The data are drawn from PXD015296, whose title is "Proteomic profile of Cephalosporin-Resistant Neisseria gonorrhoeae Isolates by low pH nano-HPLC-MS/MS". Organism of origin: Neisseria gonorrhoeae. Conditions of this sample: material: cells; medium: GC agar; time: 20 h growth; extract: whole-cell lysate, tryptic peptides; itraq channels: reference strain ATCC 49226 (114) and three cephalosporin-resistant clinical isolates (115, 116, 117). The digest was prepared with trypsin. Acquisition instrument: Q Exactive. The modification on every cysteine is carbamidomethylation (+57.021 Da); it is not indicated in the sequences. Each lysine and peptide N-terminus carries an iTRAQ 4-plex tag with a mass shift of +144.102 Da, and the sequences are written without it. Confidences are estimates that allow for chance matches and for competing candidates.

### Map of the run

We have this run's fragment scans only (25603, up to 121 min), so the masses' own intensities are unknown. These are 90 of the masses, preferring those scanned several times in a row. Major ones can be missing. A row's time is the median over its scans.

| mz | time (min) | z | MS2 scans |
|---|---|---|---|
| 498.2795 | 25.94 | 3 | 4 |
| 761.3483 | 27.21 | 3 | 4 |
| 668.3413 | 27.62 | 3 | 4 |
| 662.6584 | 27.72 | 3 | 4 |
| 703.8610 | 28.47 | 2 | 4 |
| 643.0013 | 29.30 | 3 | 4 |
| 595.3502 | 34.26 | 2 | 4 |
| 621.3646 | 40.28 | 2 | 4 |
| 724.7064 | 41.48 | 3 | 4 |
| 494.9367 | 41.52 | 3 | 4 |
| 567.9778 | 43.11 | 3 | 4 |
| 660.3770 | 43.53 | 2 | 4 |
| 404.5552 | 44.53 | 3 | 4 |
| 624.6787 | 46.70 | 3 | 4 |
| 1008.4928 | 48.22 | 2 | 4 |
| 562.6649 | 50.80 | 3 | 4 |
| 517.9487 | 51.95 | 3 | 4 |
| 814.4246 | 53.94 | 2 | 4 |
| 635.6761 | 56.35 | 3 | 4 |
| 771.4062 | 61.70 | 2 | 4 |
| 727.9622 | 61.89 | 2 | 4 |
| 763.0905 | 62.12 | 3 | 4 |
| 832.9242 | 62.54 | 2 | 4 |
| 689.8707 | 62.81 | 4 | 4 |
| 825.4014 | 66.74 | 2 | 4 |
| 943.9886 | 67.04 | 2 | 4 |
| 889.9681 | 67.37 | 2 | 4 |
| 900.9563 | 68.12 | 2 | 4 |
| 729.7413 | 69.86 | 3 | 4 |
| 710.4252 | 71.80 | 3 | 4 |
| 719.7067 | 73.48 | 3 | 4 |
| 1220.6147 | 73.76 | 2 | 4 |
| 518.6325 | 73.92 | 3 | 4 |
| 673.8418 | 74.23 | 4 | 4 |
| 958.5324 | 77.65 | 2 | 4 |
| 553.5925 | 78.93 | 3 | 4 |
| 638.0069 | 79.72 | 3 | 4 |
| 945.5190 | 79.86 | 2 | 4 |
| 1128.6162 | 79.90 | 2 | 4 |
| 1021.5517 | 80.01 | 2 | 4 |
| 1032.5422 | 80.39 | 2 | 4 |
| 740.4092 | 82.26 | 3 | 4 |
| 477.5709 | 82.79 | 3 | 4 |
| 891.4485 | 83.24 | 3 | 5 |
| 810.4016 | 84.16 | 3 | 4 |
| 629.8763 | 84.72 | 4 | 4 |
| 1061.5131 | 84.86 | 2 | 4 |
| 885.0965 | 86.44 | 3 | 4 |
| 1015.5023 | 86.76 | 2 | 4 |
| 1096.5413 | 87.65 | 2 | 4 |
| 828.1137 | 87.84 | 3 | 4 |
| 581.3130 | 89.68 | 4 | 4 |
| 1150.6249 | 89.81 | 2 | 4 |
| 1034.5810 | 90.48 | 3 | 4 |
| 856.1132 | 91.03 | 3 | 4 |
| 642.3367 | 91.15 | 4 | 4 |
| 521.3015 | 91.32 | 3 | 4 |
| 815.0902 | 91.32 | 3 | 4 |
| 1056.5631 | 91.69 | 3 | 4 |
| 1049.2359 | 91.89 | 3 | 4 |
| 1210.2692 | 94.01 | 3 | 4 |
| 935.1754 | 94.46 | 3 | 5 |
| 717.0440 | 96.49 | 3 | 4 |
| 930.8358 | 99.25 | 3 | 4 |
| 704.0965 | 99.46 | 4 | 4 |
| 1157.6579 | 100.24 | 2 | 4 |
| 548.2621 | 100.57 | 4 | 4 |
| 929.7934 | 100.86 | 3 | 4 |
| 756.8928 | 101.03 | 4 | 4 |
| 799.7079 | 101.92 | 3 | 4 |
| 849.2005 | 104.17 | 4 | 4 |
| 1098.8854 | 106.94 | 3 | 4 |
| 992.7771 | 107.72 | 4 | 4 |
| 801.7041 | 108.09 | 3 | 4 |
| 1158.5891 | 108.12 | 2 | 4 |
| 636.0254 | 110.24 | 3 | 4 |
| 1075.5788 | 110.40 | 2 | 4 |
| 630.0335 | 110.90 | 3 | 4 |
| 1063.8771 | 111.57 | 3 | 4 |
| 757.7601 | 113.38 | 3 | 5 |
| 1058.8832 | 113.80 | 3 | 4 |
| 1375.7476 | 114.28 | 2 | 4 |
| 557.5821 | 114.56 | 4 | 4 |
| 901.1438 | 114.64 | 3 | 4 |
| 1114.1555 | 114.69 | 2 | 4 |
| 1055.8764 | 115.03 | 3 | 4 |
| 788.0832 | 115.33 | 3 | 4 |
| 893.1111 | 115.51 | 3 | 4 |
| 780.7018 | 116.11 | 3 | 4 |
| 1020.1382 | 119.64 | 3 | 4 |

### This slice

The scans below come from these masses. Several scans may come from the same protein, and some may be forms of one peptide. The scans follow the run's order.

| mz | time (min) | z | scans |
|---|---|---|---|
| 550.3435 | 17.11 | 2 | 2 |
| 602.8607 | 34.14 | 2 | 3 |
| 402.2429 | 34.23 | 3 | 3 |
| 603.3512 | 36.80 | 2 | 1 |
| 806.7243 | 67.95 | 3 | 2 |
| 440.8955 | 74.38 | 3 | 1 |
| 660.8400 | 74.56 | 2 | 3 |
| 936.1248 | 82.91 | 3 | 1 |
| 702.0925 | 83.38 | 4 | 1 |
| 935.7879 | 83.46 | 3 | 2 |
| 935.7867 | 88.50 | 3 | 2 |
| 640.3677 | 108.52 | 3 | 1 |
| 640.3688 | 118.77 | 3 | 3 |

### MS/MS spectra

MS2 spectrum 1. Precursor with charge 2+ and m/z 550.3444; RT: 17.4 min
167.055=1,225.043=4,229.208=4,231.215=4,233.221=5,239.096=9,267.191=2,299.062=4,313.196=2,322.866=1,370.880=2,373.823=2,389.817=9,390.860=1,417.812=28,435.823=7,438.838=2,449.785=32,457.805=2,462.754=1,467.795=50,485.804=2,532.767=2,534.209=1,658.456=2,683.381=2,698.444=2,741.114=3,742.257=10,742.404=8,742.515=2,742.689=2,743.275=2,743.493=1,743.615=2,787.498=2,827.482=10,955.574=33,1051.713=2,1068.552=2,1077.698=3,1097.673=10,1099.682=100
Candidate sequences:
  KPSPNLR | tentative, 45%
Ion assignments: 683.381 y6, 698.444 b4, 1099.682 prec

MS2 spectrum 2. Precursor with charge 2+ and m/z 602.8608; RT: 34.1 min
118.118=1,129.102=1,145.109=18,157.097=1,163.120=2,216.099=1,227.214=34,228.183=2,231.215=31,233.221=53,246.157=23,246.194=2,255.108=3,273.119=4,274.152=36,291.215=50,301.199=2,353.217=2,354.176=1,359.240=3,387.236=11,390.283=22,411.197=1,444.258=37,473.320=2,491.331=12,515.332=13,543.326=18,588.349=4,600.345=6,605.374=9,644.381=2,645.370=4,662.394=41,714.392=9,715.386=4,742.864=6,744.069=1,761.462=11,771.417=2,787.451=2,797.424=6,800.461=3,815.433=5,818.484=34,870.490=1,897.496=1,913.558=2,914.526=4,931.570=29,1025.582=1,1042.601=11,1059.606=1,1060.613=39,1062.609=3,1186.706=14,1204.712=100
Candidate sequences:
  ELGVGNTVK | firm, 99%
Ion assignments: 129.102 GV-CO internal, 145.109 intact tag, 157.097 GV internal, 216.099 NT internal, 246.157 a1, 255.108 GNT-H2O internal, 273.119 GNT internal, 274.152 b1, 291.215 y1, 359.240 a2, 387.236 b2, 390.283 y2, 444.258 b3, 473.320 y3-H2O, 491.331 y3, 515.332 a4, 543.326 b4, 588.349 y4-NH3, 600.345 b5, 605.374 y4, 644.381 y5-H2O, 645.370 y5-NH3, 662.394 y5, 714.392 b6, 761.462 y6, 797.424 b7-H2O, 815.433 b7, 818.484 y7, 913.558 y8-H2O, 931.570 y8, 1204.712 prec

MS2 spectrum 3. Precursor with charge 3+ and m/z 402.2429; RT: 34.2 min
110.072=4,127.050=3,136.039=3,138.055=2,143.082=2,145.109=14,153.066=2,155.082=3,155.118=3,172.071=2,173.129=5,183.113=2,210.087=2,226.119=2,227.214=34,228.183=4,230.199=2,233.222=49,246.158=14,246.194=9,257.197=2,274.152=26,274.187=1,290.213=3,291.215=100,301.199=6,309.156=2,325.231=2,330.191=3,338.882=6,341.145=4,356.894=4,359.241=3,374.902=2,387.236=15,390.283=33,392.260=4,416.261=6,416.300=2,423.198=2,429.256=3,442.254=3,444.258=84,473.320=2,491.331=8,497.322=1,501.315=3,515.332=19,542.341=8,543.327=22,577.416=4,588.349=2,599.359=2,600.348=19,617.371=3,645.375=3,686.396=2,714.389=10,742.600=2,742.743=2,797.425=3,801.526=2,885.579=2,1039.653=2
The same neutral mass as scan 2, at another charge and at about the same time. Recurring here: that scan's b2, b3, b4, b5, b6, y1, y2 and y3.
Candidate sequences:
  ELGVGNTVK | firm, 99%
Ion assignments: 145.109 intact tag, 172.071 GN internal, 246.158 a1, 274.152 b1, 274.187 y1-NH3, 291.215 y1, 359.241 a2, 387.236 b2, 390.283 y2, 416.261 a3, 444.258 b3, 473.320 y3-H2O, 491.331 y3, 515.332 a4, 543.327 b4, 588.349 y4-NH3, 600.348 b5, 645.375 y5-NH3, 686.396 a6, 714.389 b6, 797.425 b7-H2O

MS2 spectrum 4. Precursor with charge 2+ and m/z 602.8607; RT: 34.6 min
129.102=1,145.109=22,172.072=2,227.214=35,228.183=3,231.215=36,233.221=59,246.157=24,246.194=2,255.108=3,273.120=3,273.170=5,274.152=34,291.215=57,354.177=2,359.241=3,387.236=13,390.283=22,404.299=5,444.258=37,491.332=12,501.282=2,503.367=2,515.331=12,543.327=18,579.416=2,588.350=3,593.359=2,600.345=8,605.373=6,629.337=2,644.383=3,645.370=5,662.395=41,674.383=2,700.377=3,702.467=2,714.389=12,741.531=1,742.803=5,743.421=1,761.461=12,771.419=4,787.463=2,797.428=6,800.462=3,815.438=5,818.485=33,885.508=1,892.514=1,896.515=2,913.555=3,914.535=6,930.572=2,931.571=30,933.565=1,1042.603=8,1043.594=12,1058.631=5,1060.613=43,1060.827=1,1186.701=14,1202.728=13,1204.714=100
Same neutral mass as scan 3, in a different charge state and at about the same time. Recurring here: that scan's b2, b3, b4, b5, b6, y1, y2 and y3.
Candidate sequences:
  ELGVGNTVK | firm, 99%
Ion assignments: 145.109 intact tag, 172.072 GN internal, 246.157 a1, 255.108 GNT-H2O internal, 273.120 GNT internal, 274.152 b1, 291.215 y1, 359.241 a2, 387.236 b2, 390.283 y2, 444.258 b3, 491.332 y3, 515.331 a4, 543.327 b4, 588.350 y4-NH3, 600.345 b5, 605.373 y4, 644.383 y5-H2O, 645.370 y5-NH3, 662.395 y5, 714.389 b6, 761.461 y6, 797.428 b7-H2O, 815.438 b7, 818.485 y7, 913.555 y8-H2O, 914.535 y8-NH3, 931.571 y8, 1204.714 prec
Further peaks fit a co-eluting peptide: QVEGAAVLK, charge 2, m/z 601.87; its peaks: 404.299 y2, 501.282 b3, 503.367 y3, 629.337 b5, 700.377 b6, 702.467 y6, 930.572 y8

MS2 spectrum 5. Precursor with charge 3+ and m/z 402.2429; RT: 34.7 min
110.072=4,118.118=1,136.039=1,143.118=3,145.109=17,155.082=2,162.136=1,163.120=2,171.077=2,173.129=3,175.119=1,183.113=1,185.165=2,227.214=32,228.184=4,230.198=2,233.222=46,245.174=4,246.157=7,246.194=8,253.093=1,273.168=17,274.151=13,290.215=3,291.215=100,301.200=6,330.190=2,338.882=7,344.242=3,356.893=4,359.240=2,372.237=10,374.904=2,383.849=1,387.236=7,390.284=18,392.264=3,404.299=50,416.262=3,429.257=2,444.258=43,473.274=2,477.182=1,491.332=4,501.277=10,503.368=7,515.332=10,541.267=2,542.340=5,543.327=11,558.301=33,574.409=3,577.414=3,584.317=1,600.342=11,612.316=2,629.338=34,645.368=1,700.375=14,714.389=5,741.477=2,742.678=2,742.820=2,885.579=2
Same precursor as scan 3. Recurring here: that scan's b2, b3, b4, b5, b6, y1, y2 and y3.
Candidate sequences:
  ELGVGNTVK | firm, 99%
Ion assignments: 145.109 intact tag, 246.157 a1, 274.151 b1, 291.215 y1, 359.240 a2, 387.236 b2, 390.284 y2, 416.262 a3, 444.258 b3, 491.332 y3, 515.332 a4, 543.327 b4, 600.342 b5, 645.368 y5-NH3, 714.389 b6
Further peaks fit a co-eluting peptide: QVEGAAVLK, charge 3, m/z 401.58; its peaks: 372.237 b2, 404.299 y2, 501.277 b3, 503.368 y3, 558.301 b4, 574.409 y4, 629.338 b5, 700.375 b6

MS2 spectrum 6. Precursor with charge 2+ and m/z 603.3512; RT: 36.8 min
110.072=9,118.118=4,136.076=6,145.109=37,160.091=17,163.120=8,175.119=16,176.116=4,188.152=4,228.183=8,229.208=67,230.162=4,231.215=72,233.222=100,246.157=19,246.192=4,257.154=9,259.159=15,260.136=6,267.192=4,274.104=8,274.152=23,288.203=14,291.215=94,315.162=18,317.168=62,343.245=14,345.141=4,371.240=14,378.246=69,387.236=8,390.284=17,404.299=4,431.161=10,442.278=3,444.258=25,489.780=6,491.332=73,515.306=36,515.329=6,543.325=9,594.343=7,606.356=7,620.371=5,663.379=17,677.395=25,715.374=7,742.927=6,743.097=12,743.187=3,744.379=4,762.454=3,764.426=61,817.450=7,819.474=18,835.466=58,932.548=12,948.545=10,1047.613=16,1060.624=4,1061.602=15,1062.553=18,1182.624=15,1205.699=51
Compared with scan 2, this peptide measures about 0.98 Da heavier. The peaks in common include scan 2's b1, b2, b3, b4, y1, y2 and y3. Shifted by that mass: that scan's b6 to 715.374, y4 to 606.356, y5 to 663.379, y6 to 762.454, y7 to 819.474.
Candidate sequences:
  ELGVGN[Deamidated]TVK | firm, 99%
Ion assignments: 145.109 intact tag, 246.157 a1, 274.104 GN[Deamidated]T internal, 274.152 b1, 291.215 y1, 387.236 b2, 390.284 y2, 444.258 b3, 491.332 y3, 515.329 a4, 543.325 b4, 594.343 prec-H2O++, 606.356 y4, 663.379 y5, 715.374 b6, 762.454 y6, 819.474 y7, 932.548 y8, 1205.699 prec

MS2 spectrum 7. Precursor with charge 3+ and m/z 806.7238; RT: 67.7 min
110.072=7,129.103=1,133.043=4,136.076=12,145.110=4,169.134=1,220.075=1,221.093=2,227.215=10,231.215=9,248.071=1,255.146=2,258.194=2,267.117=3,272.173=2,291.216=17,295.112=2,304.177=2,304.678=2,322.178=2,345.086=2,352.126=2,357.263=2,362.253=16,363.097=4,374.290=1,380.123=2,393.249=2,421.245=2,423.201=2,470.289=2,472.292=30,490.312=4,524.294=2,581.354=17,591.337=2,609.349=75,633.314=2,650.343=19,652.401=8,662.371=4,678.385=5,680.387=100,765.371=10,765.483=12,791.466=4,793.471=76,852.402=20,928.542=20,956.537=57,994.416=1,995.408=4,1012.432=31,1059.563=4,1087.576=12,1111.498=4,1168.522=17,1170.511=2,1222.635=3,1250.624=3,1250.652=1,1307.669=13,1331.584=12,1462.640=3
Candidate sequences:
  IVDHALYMYGVCSDCQAK | firm, 99%
Ion assignments: 110.072 immonium H, 133.043 immonium C(cam), 136.076 immonium Y, 145.110 intact tag, 220.075 CS-CO internal, 221.093 YG internal, 248.071 CS internal, 258.194 b1, 267.117 YM-CO internal, 291.216 y1, 295.112 YM internal, 345.086 CSD-H2O internal, 357.263 b2, 362.253 y2, 363.097 CSD internal, 423.201 VDHA internal, 472.292 b3, 490.312 y3, 581.354 a4, 591.337 b4-H2O, 609.349 b4, 633.314 y4-NH3, 650.343 y4, 662.371 b5-H2O, 680.387 b5, 765.371 y5, 793.471 b6, 852.402 y6, 928.542 a7, 956.537 b7, 994.416 y7-H2O, 995.408 y7-NH3, 1012.432 y7, 1087.576 b8, 1111.498 y8, 1168.522 y9, 1307.669 b10, 1331.584 y10, 1462.640 y11

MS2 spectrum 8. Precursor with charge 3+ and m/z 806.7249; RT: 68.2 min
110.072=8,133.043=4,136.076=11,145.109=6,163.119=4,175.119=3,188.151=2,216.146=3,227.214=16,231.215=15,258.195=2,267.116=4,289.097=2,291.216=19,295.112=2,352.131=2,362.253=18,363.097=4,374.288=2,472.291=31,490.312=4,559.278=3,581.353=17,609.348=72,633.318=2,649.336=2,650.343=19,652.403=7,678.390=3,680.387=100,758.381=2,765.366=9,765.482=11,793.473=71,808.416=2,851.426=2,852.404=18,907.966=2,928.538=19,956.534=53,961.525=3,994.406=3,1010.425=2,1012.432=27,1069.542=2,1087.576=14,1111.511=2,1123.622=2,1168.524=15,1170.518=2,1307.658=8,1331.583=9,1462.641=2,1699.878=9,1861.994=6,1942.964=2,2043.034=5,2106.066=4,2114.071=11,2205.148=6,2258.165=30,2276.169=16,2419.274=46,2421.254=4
The same precursor as scan 7. The peaks in common include scan 7's y4, y5, y6, y7, y8, y9, y10 and y11.
Candidate sequences:
  IVDHALYMYGVCSDCQAK | firm, 99%
Ion assignments: 110.072 immonium H, 133.043 immonium C(cam), 136.076 immonium Y, 145.109 intact tag, 258.195 b1, 267.116 YM-CO internal, 289.097 CQ internal, 291.216 y1, 295.112 YM internal, 352.131 MYG internal, 362.253 y2, 363.097 CSD internal, 472.291 b3, 490.312 y3, 581.353 a4, 609.348 b4, 633.318 y4-NH3, 650.343 y4, 680.387 b5, 765.366 y5, 793.473 b6, 852.404 y6, 928.538 a7, 956.534 b7, 1012.432 y7, 1087.576 b8, 1111.511 y8, 1168.524 y9, 1307.658 b10, 1331.583 y10, 1462.641 y11

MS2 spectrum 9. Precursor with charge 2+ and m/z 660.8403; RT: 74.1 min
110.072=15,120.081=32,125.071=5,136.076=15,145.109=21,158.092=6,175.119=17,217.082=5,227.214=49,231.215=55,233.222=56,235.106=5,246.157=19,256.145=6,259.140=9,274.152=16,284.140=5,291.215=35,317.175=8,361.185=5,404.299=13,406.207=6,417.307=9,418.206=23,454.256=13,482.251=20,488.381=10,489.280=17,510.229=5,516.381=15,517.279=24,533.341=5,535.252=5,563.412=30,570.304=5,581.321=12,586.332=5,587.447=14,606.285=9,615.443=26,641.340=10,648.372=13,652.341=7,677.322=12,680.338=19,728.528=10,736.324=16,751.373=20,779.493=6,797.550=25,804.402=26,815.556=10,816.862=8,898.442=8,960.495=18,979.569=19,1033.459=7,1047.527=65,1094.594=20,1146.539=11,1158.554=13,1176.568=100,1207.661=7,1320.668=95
Candidate sequences:
  ESGVYAFFTR | firm, 99%
Ion assignments: 120.081 immonium F, 136.076 immonium Y, 145.109 intact tag, 158.092 y1-NH3, 175.119 y1, 246.157 a1, 259.140 y2-NH3, 274.152 b1, 361.185 b2, 406.207 y3-NH3, 418.206 b3, 489.280 a4, 517.279 b4, 570.304 y4, 641.340 y5, 652.341 a5, 680.338 b5, 751.373 b6, 804.402 y6, 898.442 b7, 960.495 y8, 1047.527 y9, 1320.668 prec

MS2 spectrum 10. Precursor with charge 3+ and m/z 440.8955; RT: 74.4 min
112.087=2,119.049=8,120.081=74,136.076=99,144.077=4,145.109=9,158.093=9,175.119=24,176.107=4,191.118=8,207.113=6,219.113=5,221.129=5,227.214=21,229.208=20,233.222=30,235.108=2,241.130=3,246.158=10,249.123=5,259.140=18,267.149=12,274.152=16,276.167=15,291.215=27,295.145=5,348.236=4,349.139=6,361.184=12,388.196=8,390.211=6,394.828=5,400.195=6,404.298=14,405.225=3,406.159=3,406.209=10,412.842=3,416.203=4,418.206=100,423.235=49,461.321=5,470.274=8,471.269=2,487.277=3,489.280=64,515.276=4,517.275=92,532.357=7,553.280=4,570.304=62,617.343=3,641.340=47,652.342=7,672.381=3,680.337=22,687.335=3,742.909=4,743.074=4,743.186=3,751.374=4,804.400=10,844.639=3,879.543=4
The same neutral mass as scan 9, in a different charge state and at about the same time. Shared peaks include scan 9's b3, b4, b5, b6, y1, y4, y5 and y6.
Candidate sequences:
  ESGVYAFFTR | firm, 99%
Ion assignments: 112.087 immonium R-NH3, 120.081 immonium F, 136.076 immonium Y, 145.109 intact tag, 158.093 y1-NH3, 175.119 y1, 191.118 AF-CO internal, 207.113 YA-CO internal, 219.113 AF internal, 221.129 FT-CO internal, 235.108 YA internal, 246.158 a1, 249.123 FT internal, 259.140 y2-NH3, 267.149 FF-CO internal, 274.152 b1, 276.167 y2, 295.145 FF internal, 361.184 b2, 390.211 a3, 400.195 b3-H2O, 405.225 y3-H2O, 406.209 y3-NH3, 418.206 b3, 423.235 y3, 489.280 a4, 517.275 b4, 553.280 y4-NH3, 570.304 y4, 641.340 y5, 652.342 a5, 680.337 b5, 751.374 b6, 804.400 y6

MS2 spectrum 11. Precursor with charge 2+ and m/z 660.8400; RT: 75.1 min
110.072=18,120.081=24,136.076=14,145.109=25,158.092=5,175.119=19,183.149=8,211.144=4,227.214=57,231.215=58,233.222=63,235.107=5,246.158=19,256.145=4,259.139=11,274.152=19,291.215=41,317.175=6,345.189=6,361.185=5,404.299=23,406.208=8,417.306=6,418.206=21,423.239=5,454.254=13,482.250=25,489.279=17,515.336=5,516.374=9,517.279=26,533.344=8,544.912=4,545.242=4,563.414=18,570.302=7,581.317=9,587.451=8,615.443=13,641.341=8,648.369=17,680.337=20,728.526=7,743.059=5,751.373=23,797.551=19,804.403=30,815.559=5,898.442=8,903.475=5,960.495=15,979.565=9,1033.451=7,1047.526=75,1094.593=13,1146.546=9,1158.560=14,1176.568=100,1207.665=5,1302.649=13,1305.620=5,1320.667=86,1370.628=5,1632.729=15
Same precursor as scan 9. The peaks in common include that scan's b6, b7, y1, y4, y5, y6, y8 and y9.
Candidate sequences:
  ESGVYAFFTR | firm, 99%
Ion assignments: 120.081 immonium F, 136.076 immonium Y, 145.109 intact tag, 158.092 y1-NH3, 175.119 y1, 246.158 a1, 259.139 y2-NH3, 274.152 b1, 361.185 b2, 406.208 y3-NH3, 418.206 b3, 423.239 y3, 489.279 a4, 517.279 b4, 570.302 y4, 641.341 y5, 680.337 b5, 751.373 b6, 804.403 y6, 898.442 b7, 903.475 y7, 960.495 y8, 1047.526 y9, 1320.667 prec

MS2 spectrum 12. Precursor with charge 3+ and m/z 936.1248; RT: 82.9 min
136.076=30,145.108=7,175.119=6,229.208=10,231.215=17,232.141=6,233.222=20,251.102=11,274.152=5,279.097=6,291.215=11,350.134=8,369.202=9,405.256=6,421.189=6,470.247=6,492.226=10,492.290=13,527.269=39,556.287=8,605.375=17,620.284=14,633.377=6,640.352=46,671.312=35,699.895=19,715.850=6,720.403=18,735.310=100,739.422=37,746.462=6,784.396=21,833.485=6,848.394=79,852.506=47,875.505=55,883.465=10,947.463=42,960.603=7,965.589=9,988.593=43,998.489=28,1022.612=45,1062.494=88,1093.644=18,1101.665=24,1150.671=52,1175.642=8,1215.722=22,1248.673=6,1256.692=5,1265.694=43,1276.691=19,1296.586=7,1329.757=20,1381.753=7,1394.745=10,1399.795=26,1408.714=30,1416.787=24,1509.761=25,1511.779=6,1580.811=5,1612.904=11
Candidate sequences:
  EM[Oxidation]AQDLVDYADEN[Deamidated]GAGLLVLGTHGR isolated at M+1 | good, 90%
Ion assignments: 136.076 immonium Y, 145.108 intact tag, 175.119 y1, 232.141 y2, 251.102 DY-CO internal, 274.152 b1, 279.097 DY internal, 350.134 DYA internal, 369.202 y3, 421.189 b2, 470.247 y4, 492.226 b3, 527.269 y5, 556.287 b4-CH4SO, 620.284 b4, 640.352 y6, 671.312 b5-CH4SO, 735.310 b5, 739.422 y7, 784.396 b6-CH4SO, 848.394 b6, 852.506 y8, 883.465 b7-CH4SO, 947.463 b7, 965.589 y9, 998.489 b8-CH4SO, 1022.612 y10, 1062.494 b8, 1093.644 y11, 1150.671 y12, 1248.673 y13-NH3, 1265.694 y13, 1296.586 b10, 1394.745 y14, 1509.761 y15, 1580.811 y16

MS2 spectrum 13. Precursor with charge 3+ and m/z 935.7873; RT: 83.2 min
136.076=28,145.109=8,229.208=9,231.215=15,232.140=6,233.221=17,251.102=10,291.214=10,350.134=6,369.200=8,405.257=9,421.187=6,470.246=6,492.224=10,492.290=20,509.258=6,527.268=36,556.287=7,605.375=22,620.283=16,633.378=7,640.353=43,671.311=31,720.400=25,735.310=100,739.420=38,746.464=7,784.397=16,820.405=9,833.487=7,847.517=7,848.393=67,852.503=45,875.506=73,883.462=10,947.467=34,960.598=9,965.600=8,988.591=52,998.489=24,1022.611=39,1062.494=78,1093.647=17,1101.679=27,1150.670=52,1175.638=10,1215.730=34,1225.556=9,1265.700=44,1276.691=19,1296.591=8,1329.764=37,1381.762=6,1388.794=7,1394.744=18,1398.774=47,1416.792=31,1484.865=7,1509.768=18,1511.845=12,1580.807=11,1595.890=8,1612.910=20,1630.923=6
Candidate sequences:
  EM[Oxidation]AQDLVDYADEN[Deamidated]GAGLLVLGTHGR | good, 90%
Ion assignments: 136.076 immonium Y, 145.109 intact tag, 232.140 y2, 350.134 DYA internal, 369.200 y3, 421.187 b2, 470.246 y4, 492.224 b3, 509.258 y5-H2O, 527.268 y5, 556.287 b4-CH4SO, 620.283 b4, 640.353 y6, 671.311 b5-CH4SO, 735.310 b5, 739.420 y7, 784.397 b6-CH4SO, 820.405 a6, 848.393 b6, 852.503 y8, 883.462 b7-CH4SO, 947.467 b7, 998.489 b8-CH4SO, 1022.611 y10, 1062.494 b8, 1093.647 y11, 1150.670 y12, 1225.556 b9, 1265.700 y13, 1296.591 b10, 1394.744 y14, 1509.768 y15, 1580.807 y16

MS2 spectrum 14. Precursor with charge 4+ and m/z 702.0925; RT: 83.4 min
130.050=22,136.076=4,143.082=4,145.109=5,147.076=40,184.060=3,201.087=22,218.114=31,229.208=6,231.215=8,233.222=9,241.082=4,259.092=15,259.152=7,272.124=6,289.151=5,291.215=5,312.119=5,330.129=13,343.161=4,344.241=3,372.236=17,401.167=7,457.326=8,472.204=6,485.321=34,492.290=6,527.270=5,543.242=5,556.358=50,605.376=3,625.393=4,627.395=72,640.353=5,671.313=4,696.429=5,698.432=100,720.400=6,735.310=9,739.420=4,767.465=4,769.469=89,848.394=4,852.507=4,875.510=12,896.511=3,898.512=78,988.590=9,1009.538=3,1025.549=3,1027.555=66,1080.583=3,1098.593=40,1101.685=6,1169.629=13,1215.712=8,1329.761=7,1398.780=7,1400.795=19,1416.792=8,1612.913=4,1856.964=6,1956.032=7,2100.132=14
Same neutral mass as scan 13, in a different charge state and at about the same time. Recurring here: scan 13's b5, b6, y5, y6, y7 and y8.
Candidate sequences:
  EM[Oxidation]AQDLVDYADEN[Deamidated]GAGLLVLGTHGR | tentative, 50%
Ion assignments: 136.076 immonium Y, 145.109 intact tag, 527.270 y5, 640.353 y6, 671.313 b5-CH4SO, 735.310 b5, 739.420 y7, 848.394 b6, 852.507 y8

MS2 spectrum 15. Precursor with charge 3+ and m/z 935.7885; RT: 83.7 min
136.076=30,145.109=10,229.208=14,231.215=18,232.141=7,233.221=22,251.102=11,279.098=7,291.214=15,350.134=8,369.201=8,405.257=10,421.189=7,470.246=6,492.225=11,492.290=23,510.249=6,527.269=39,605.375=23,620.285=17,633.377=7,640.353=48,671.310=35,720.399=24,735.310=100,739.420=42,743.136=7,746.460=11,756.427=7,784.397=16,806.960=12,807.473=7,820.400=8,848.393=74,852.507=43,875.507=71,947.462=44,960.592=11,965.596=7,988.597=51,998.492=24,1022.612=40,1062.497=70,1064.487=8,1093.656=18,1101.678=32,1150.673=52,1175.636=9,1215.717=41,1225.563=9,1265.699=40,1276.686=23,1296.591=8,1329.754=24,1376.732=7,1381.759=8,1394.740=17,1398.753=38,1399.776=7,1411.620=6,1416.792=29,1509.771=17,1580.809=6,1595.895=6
Same precursor as scan 13. The peaks in common include that scan's y8, y10, y11, y12, y13, y14, y15 and y16.
Candidate sequences:
  EM[Oxidation]AQDLVDYADEN[Deamidated]GAGLLVLGTHGR | firm, 99%
Ion assignments: 136.076 immonium Y, 145.109 intact tag, 232.141 y2, 251.102 DY-CO internal, 279.098 DY internal, 350.134 DYA internal, 369.201 y3, 421.189 b2, 470.246 y4, 492.225 b3, 510.249 y5-NH3, 527.269 y5, 620.285 b4, 640.353 y6, 671.310 b5-CH4SO, 735.310 b5, 739.420 y7, 784.397 b6-CH4SO, 820.400 a6, 848.393 b6, 852.507 y8, 947.462 b7, 965.596 y9, 998.492 b8-CH4SO, 1022.612 y10, 1062.497 b8, 1093.656 y11, 1150.673 y12, 1225.563 b9, 1265.699 y13, 1296.591 b10, 1376.732 y14-H2O, 1394.740 y14, 1411.620 b11, 1509.771 y15, 1580.809 y16

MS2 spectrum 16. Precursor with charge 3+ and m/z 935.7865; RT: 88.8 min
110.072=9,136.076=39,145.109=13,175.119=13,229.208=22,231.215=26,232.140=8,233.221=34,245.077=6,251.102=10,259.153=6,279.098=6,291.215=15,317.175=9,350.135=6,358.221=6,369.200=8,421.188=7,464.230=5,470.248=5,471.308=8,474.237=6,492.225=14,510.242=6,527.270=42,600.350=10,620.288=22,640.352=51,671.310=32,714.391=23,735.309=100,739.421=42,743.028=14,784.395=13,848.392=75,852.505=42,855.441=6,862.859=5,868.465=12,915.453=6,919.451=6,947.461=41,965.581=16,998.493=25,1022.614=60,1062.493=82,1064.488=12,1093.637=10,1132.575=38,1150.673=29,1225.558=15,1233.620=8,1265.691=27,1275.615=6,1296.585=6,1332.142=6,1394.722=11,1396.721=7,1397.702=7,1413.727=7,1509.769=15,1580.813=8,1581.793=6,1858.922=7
The same precursor as scan 13, but 6 min later. The peaks in common include that scan's y8, y10, y11, y12, y13, y14, y15 and y16.
Candidate sequences:
  EM[Oxidation]AQDLVDYADEN[Deamidated]GAGLLVLGTHGR | firm, 99%
Ion assignments: 110.072 immonium H, 136.076 immonium Y, 145.109 intact tag, 175.119 y1, 232.140 y2, 245.077 DE internal, 251.102 DY-CO internal, 279.098 DY internal, 350.135 DYA internal, 369.200 y3, 421.188 b2, 464.230 a3, 470.248 y4, 492.225 b3, 510.242 y5-NH3, 527.270 y5, 620.288 b4, 640.352 y6, 671.310 b5-CH4SO, 735.309 b5, 739.421 y7, 784.395 b6-CH4SO, 848.392 b6, 852.505 y8, 947.461 b7, 965.581 y9, 998.493 b8-CH4SO, 1022.614 y10, 1062.493 b8, 1093.637 y11, 1150.673 y12, 1225.558 b9, 1265.691 y13, 1296.585 b10, 1394.722 y14, 1509.769 y15, 1580.813 y16, 1858.922 y18

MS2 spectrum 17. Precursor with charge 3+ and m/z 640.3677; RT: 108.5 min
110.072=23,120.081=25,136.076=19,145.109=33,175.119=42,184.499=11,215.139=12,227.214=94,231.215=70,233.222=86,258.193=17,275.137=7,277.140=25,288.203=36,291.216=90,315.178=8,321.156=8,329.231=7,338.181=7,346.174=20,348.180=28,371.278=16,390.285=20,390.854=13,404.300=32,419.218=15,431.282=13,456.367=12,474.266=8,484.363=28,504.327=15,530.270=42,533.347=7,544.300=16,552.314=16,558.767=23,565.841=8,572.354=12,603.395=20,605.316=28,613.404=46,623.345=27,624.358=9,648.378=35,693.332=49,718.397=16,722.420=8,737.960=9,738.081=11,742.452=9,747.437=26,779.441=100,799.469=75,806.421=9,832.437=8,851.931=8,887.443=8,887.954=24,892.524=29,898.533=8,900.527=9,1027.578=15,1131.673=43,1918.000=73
Candidate sequences:
  ILLEEGVEIGVATIYR | firm, 99%
Ion assignments: 136.076 immonium Y, 145.109 intact tag, 175.119 y1, 258.193 b1, 321.156 y2-NH3, 338.181 y2, 371.278 b2, 456.367 a3, 484.363 b3, 552.314 y4, 613.404 b4, 623.345 y5, 722.420 y6, 742.452 b5, 779.441 y7, 799.469 b6, 892.524 y8, 898.533 b7, 1027.578 b8
Further peaks fit a co-eluting peptide: NVGDYLQVGQVVNVK, charge 3, m/z 640.70; its peaks: 291.216 y1, 390.285 y2, 504.327 y3, 530.270 b4, 603.395 y4, 693.332 b5, 806.421 b6

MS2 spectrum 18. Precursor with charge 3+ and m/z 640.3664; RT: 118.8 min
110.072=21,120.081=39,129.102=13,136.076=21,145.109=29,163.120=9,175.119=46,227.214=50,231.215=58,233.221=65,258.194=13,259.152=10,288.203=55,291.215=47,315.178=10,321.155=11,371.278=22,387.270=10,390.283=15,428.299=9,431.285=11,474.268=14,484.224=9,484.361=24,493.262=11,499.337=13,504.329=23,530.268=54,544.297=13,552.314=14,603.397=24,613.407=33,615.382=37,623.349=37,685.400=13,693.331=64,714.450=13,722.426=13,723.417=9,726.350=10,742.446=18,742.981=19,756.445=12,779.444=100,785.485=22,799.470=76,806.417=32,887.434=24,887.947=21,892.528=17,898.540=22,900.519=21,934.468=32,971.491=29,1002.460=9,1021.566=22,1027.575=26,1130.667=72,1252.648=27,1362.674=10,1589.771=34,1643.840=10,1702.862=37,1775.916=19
Same precursor as scan 17, but 10 min later. Recurring here: scan 17's b7, b8, y1, y4, y5, y6, y7 and y8.
Candidate sequences:
  ILLEEGVEIGVATIYR | good, 90%
Ion assignments: 136.076 immonium Y, 145.109 intact tag, 175.119 y1, 258.194 b1, 321.155 y2-NH3, 371.278 b2, 484.361 b3, 552.314 y4, 613.407 b4, 623.349 y5, 714.450 a5, 722.426 y6, 742.446 b5, 779.444 y7, 799.470 b6, 892.528 y8, 898.540 b7, 1021.566 y9, 1027.575 b8
Further peaks fit a co-eluting peptide: TIDKVGIDVVLADLR, charge 3, m/z 639.06; its peaks: 288.203 y2, 474.268 b3, 785.485 y7, 900.519 y8, 1130.667 b8

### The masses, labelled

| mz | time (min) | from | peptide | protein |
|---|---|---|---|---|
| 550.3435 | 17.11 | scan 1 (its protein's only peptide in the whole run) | KPSPNLR (only a guess) | TonB-dependent receptor (Q5F950), if the peptide is right (rests on one peptide) |
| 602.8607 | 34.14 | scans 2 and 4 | ELGVGNTVK | Universal stress protein (A0A1D3I843) |
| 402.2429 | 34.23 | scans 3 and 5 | ELGVGNTVK | Universal stress protein (A0A1D3I843) |
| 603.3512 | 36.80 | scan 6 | ELGVGN[Deamidated]TVK | Universal stress protein (A0A1D3I843) |
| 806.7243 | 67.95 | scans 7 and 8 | IVDHALYMYGVCSDCQAK | fur |
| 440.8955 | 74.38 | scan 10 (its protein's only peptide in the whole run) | ESGVYAFFTR | sstT (rests on one peptide) |
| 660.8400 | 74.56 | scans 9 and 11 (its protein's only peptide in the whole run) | ESGVYAFFTR | sstT (rests on one peptide) |
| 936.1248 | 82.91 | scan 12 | EM[Oxidation]AQDLVDYADEN[Deamidated]GAGLLVLGTHGR isolated at M+1 | Universal stress protein (A0A1D3I843) |
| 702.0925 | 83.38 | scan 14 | EM[Oxidation]AQDLVDYADEN[Deamidated]GAGLLVLGTHGR (uncertain) | Universal stress protein (A0A1D3I843), if the peptide is right |
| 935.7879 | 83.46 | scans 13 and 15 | EM[Oxidation]AQDLVDYADEN[Deamidated]GAGLLVLGTHGR | Universal stress protein (A0A1D3I843) |
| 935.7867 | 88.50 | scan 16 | EM[Oxidation]AQDLVDYADEN[Deamidated]GAGLLVLGTHGR | Universal stress protein (A0A1D3I843) |
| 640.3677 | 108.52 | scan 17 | ILLEEGVEIGVATIYR | fur |
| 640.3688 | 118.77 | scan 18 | ILLEEGVEIGVATIYR | fur |

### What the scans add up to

- Scans 2, 3, 4, 5, 6, 12, 13, 15 and 16: 2 peptides of Universal stress protein (E8M63_07840, A0A1D3I843). These scans cover residues 78-86 and 97-121 of its 154 residues. Scan 14 may belong here too.
- Scans 7, 8, 17 and 18: 2 peptides of Ferric uptake regulation protein (fur, Q51008). These scans cover residues 44-59 and 124-141 of its 144 residues.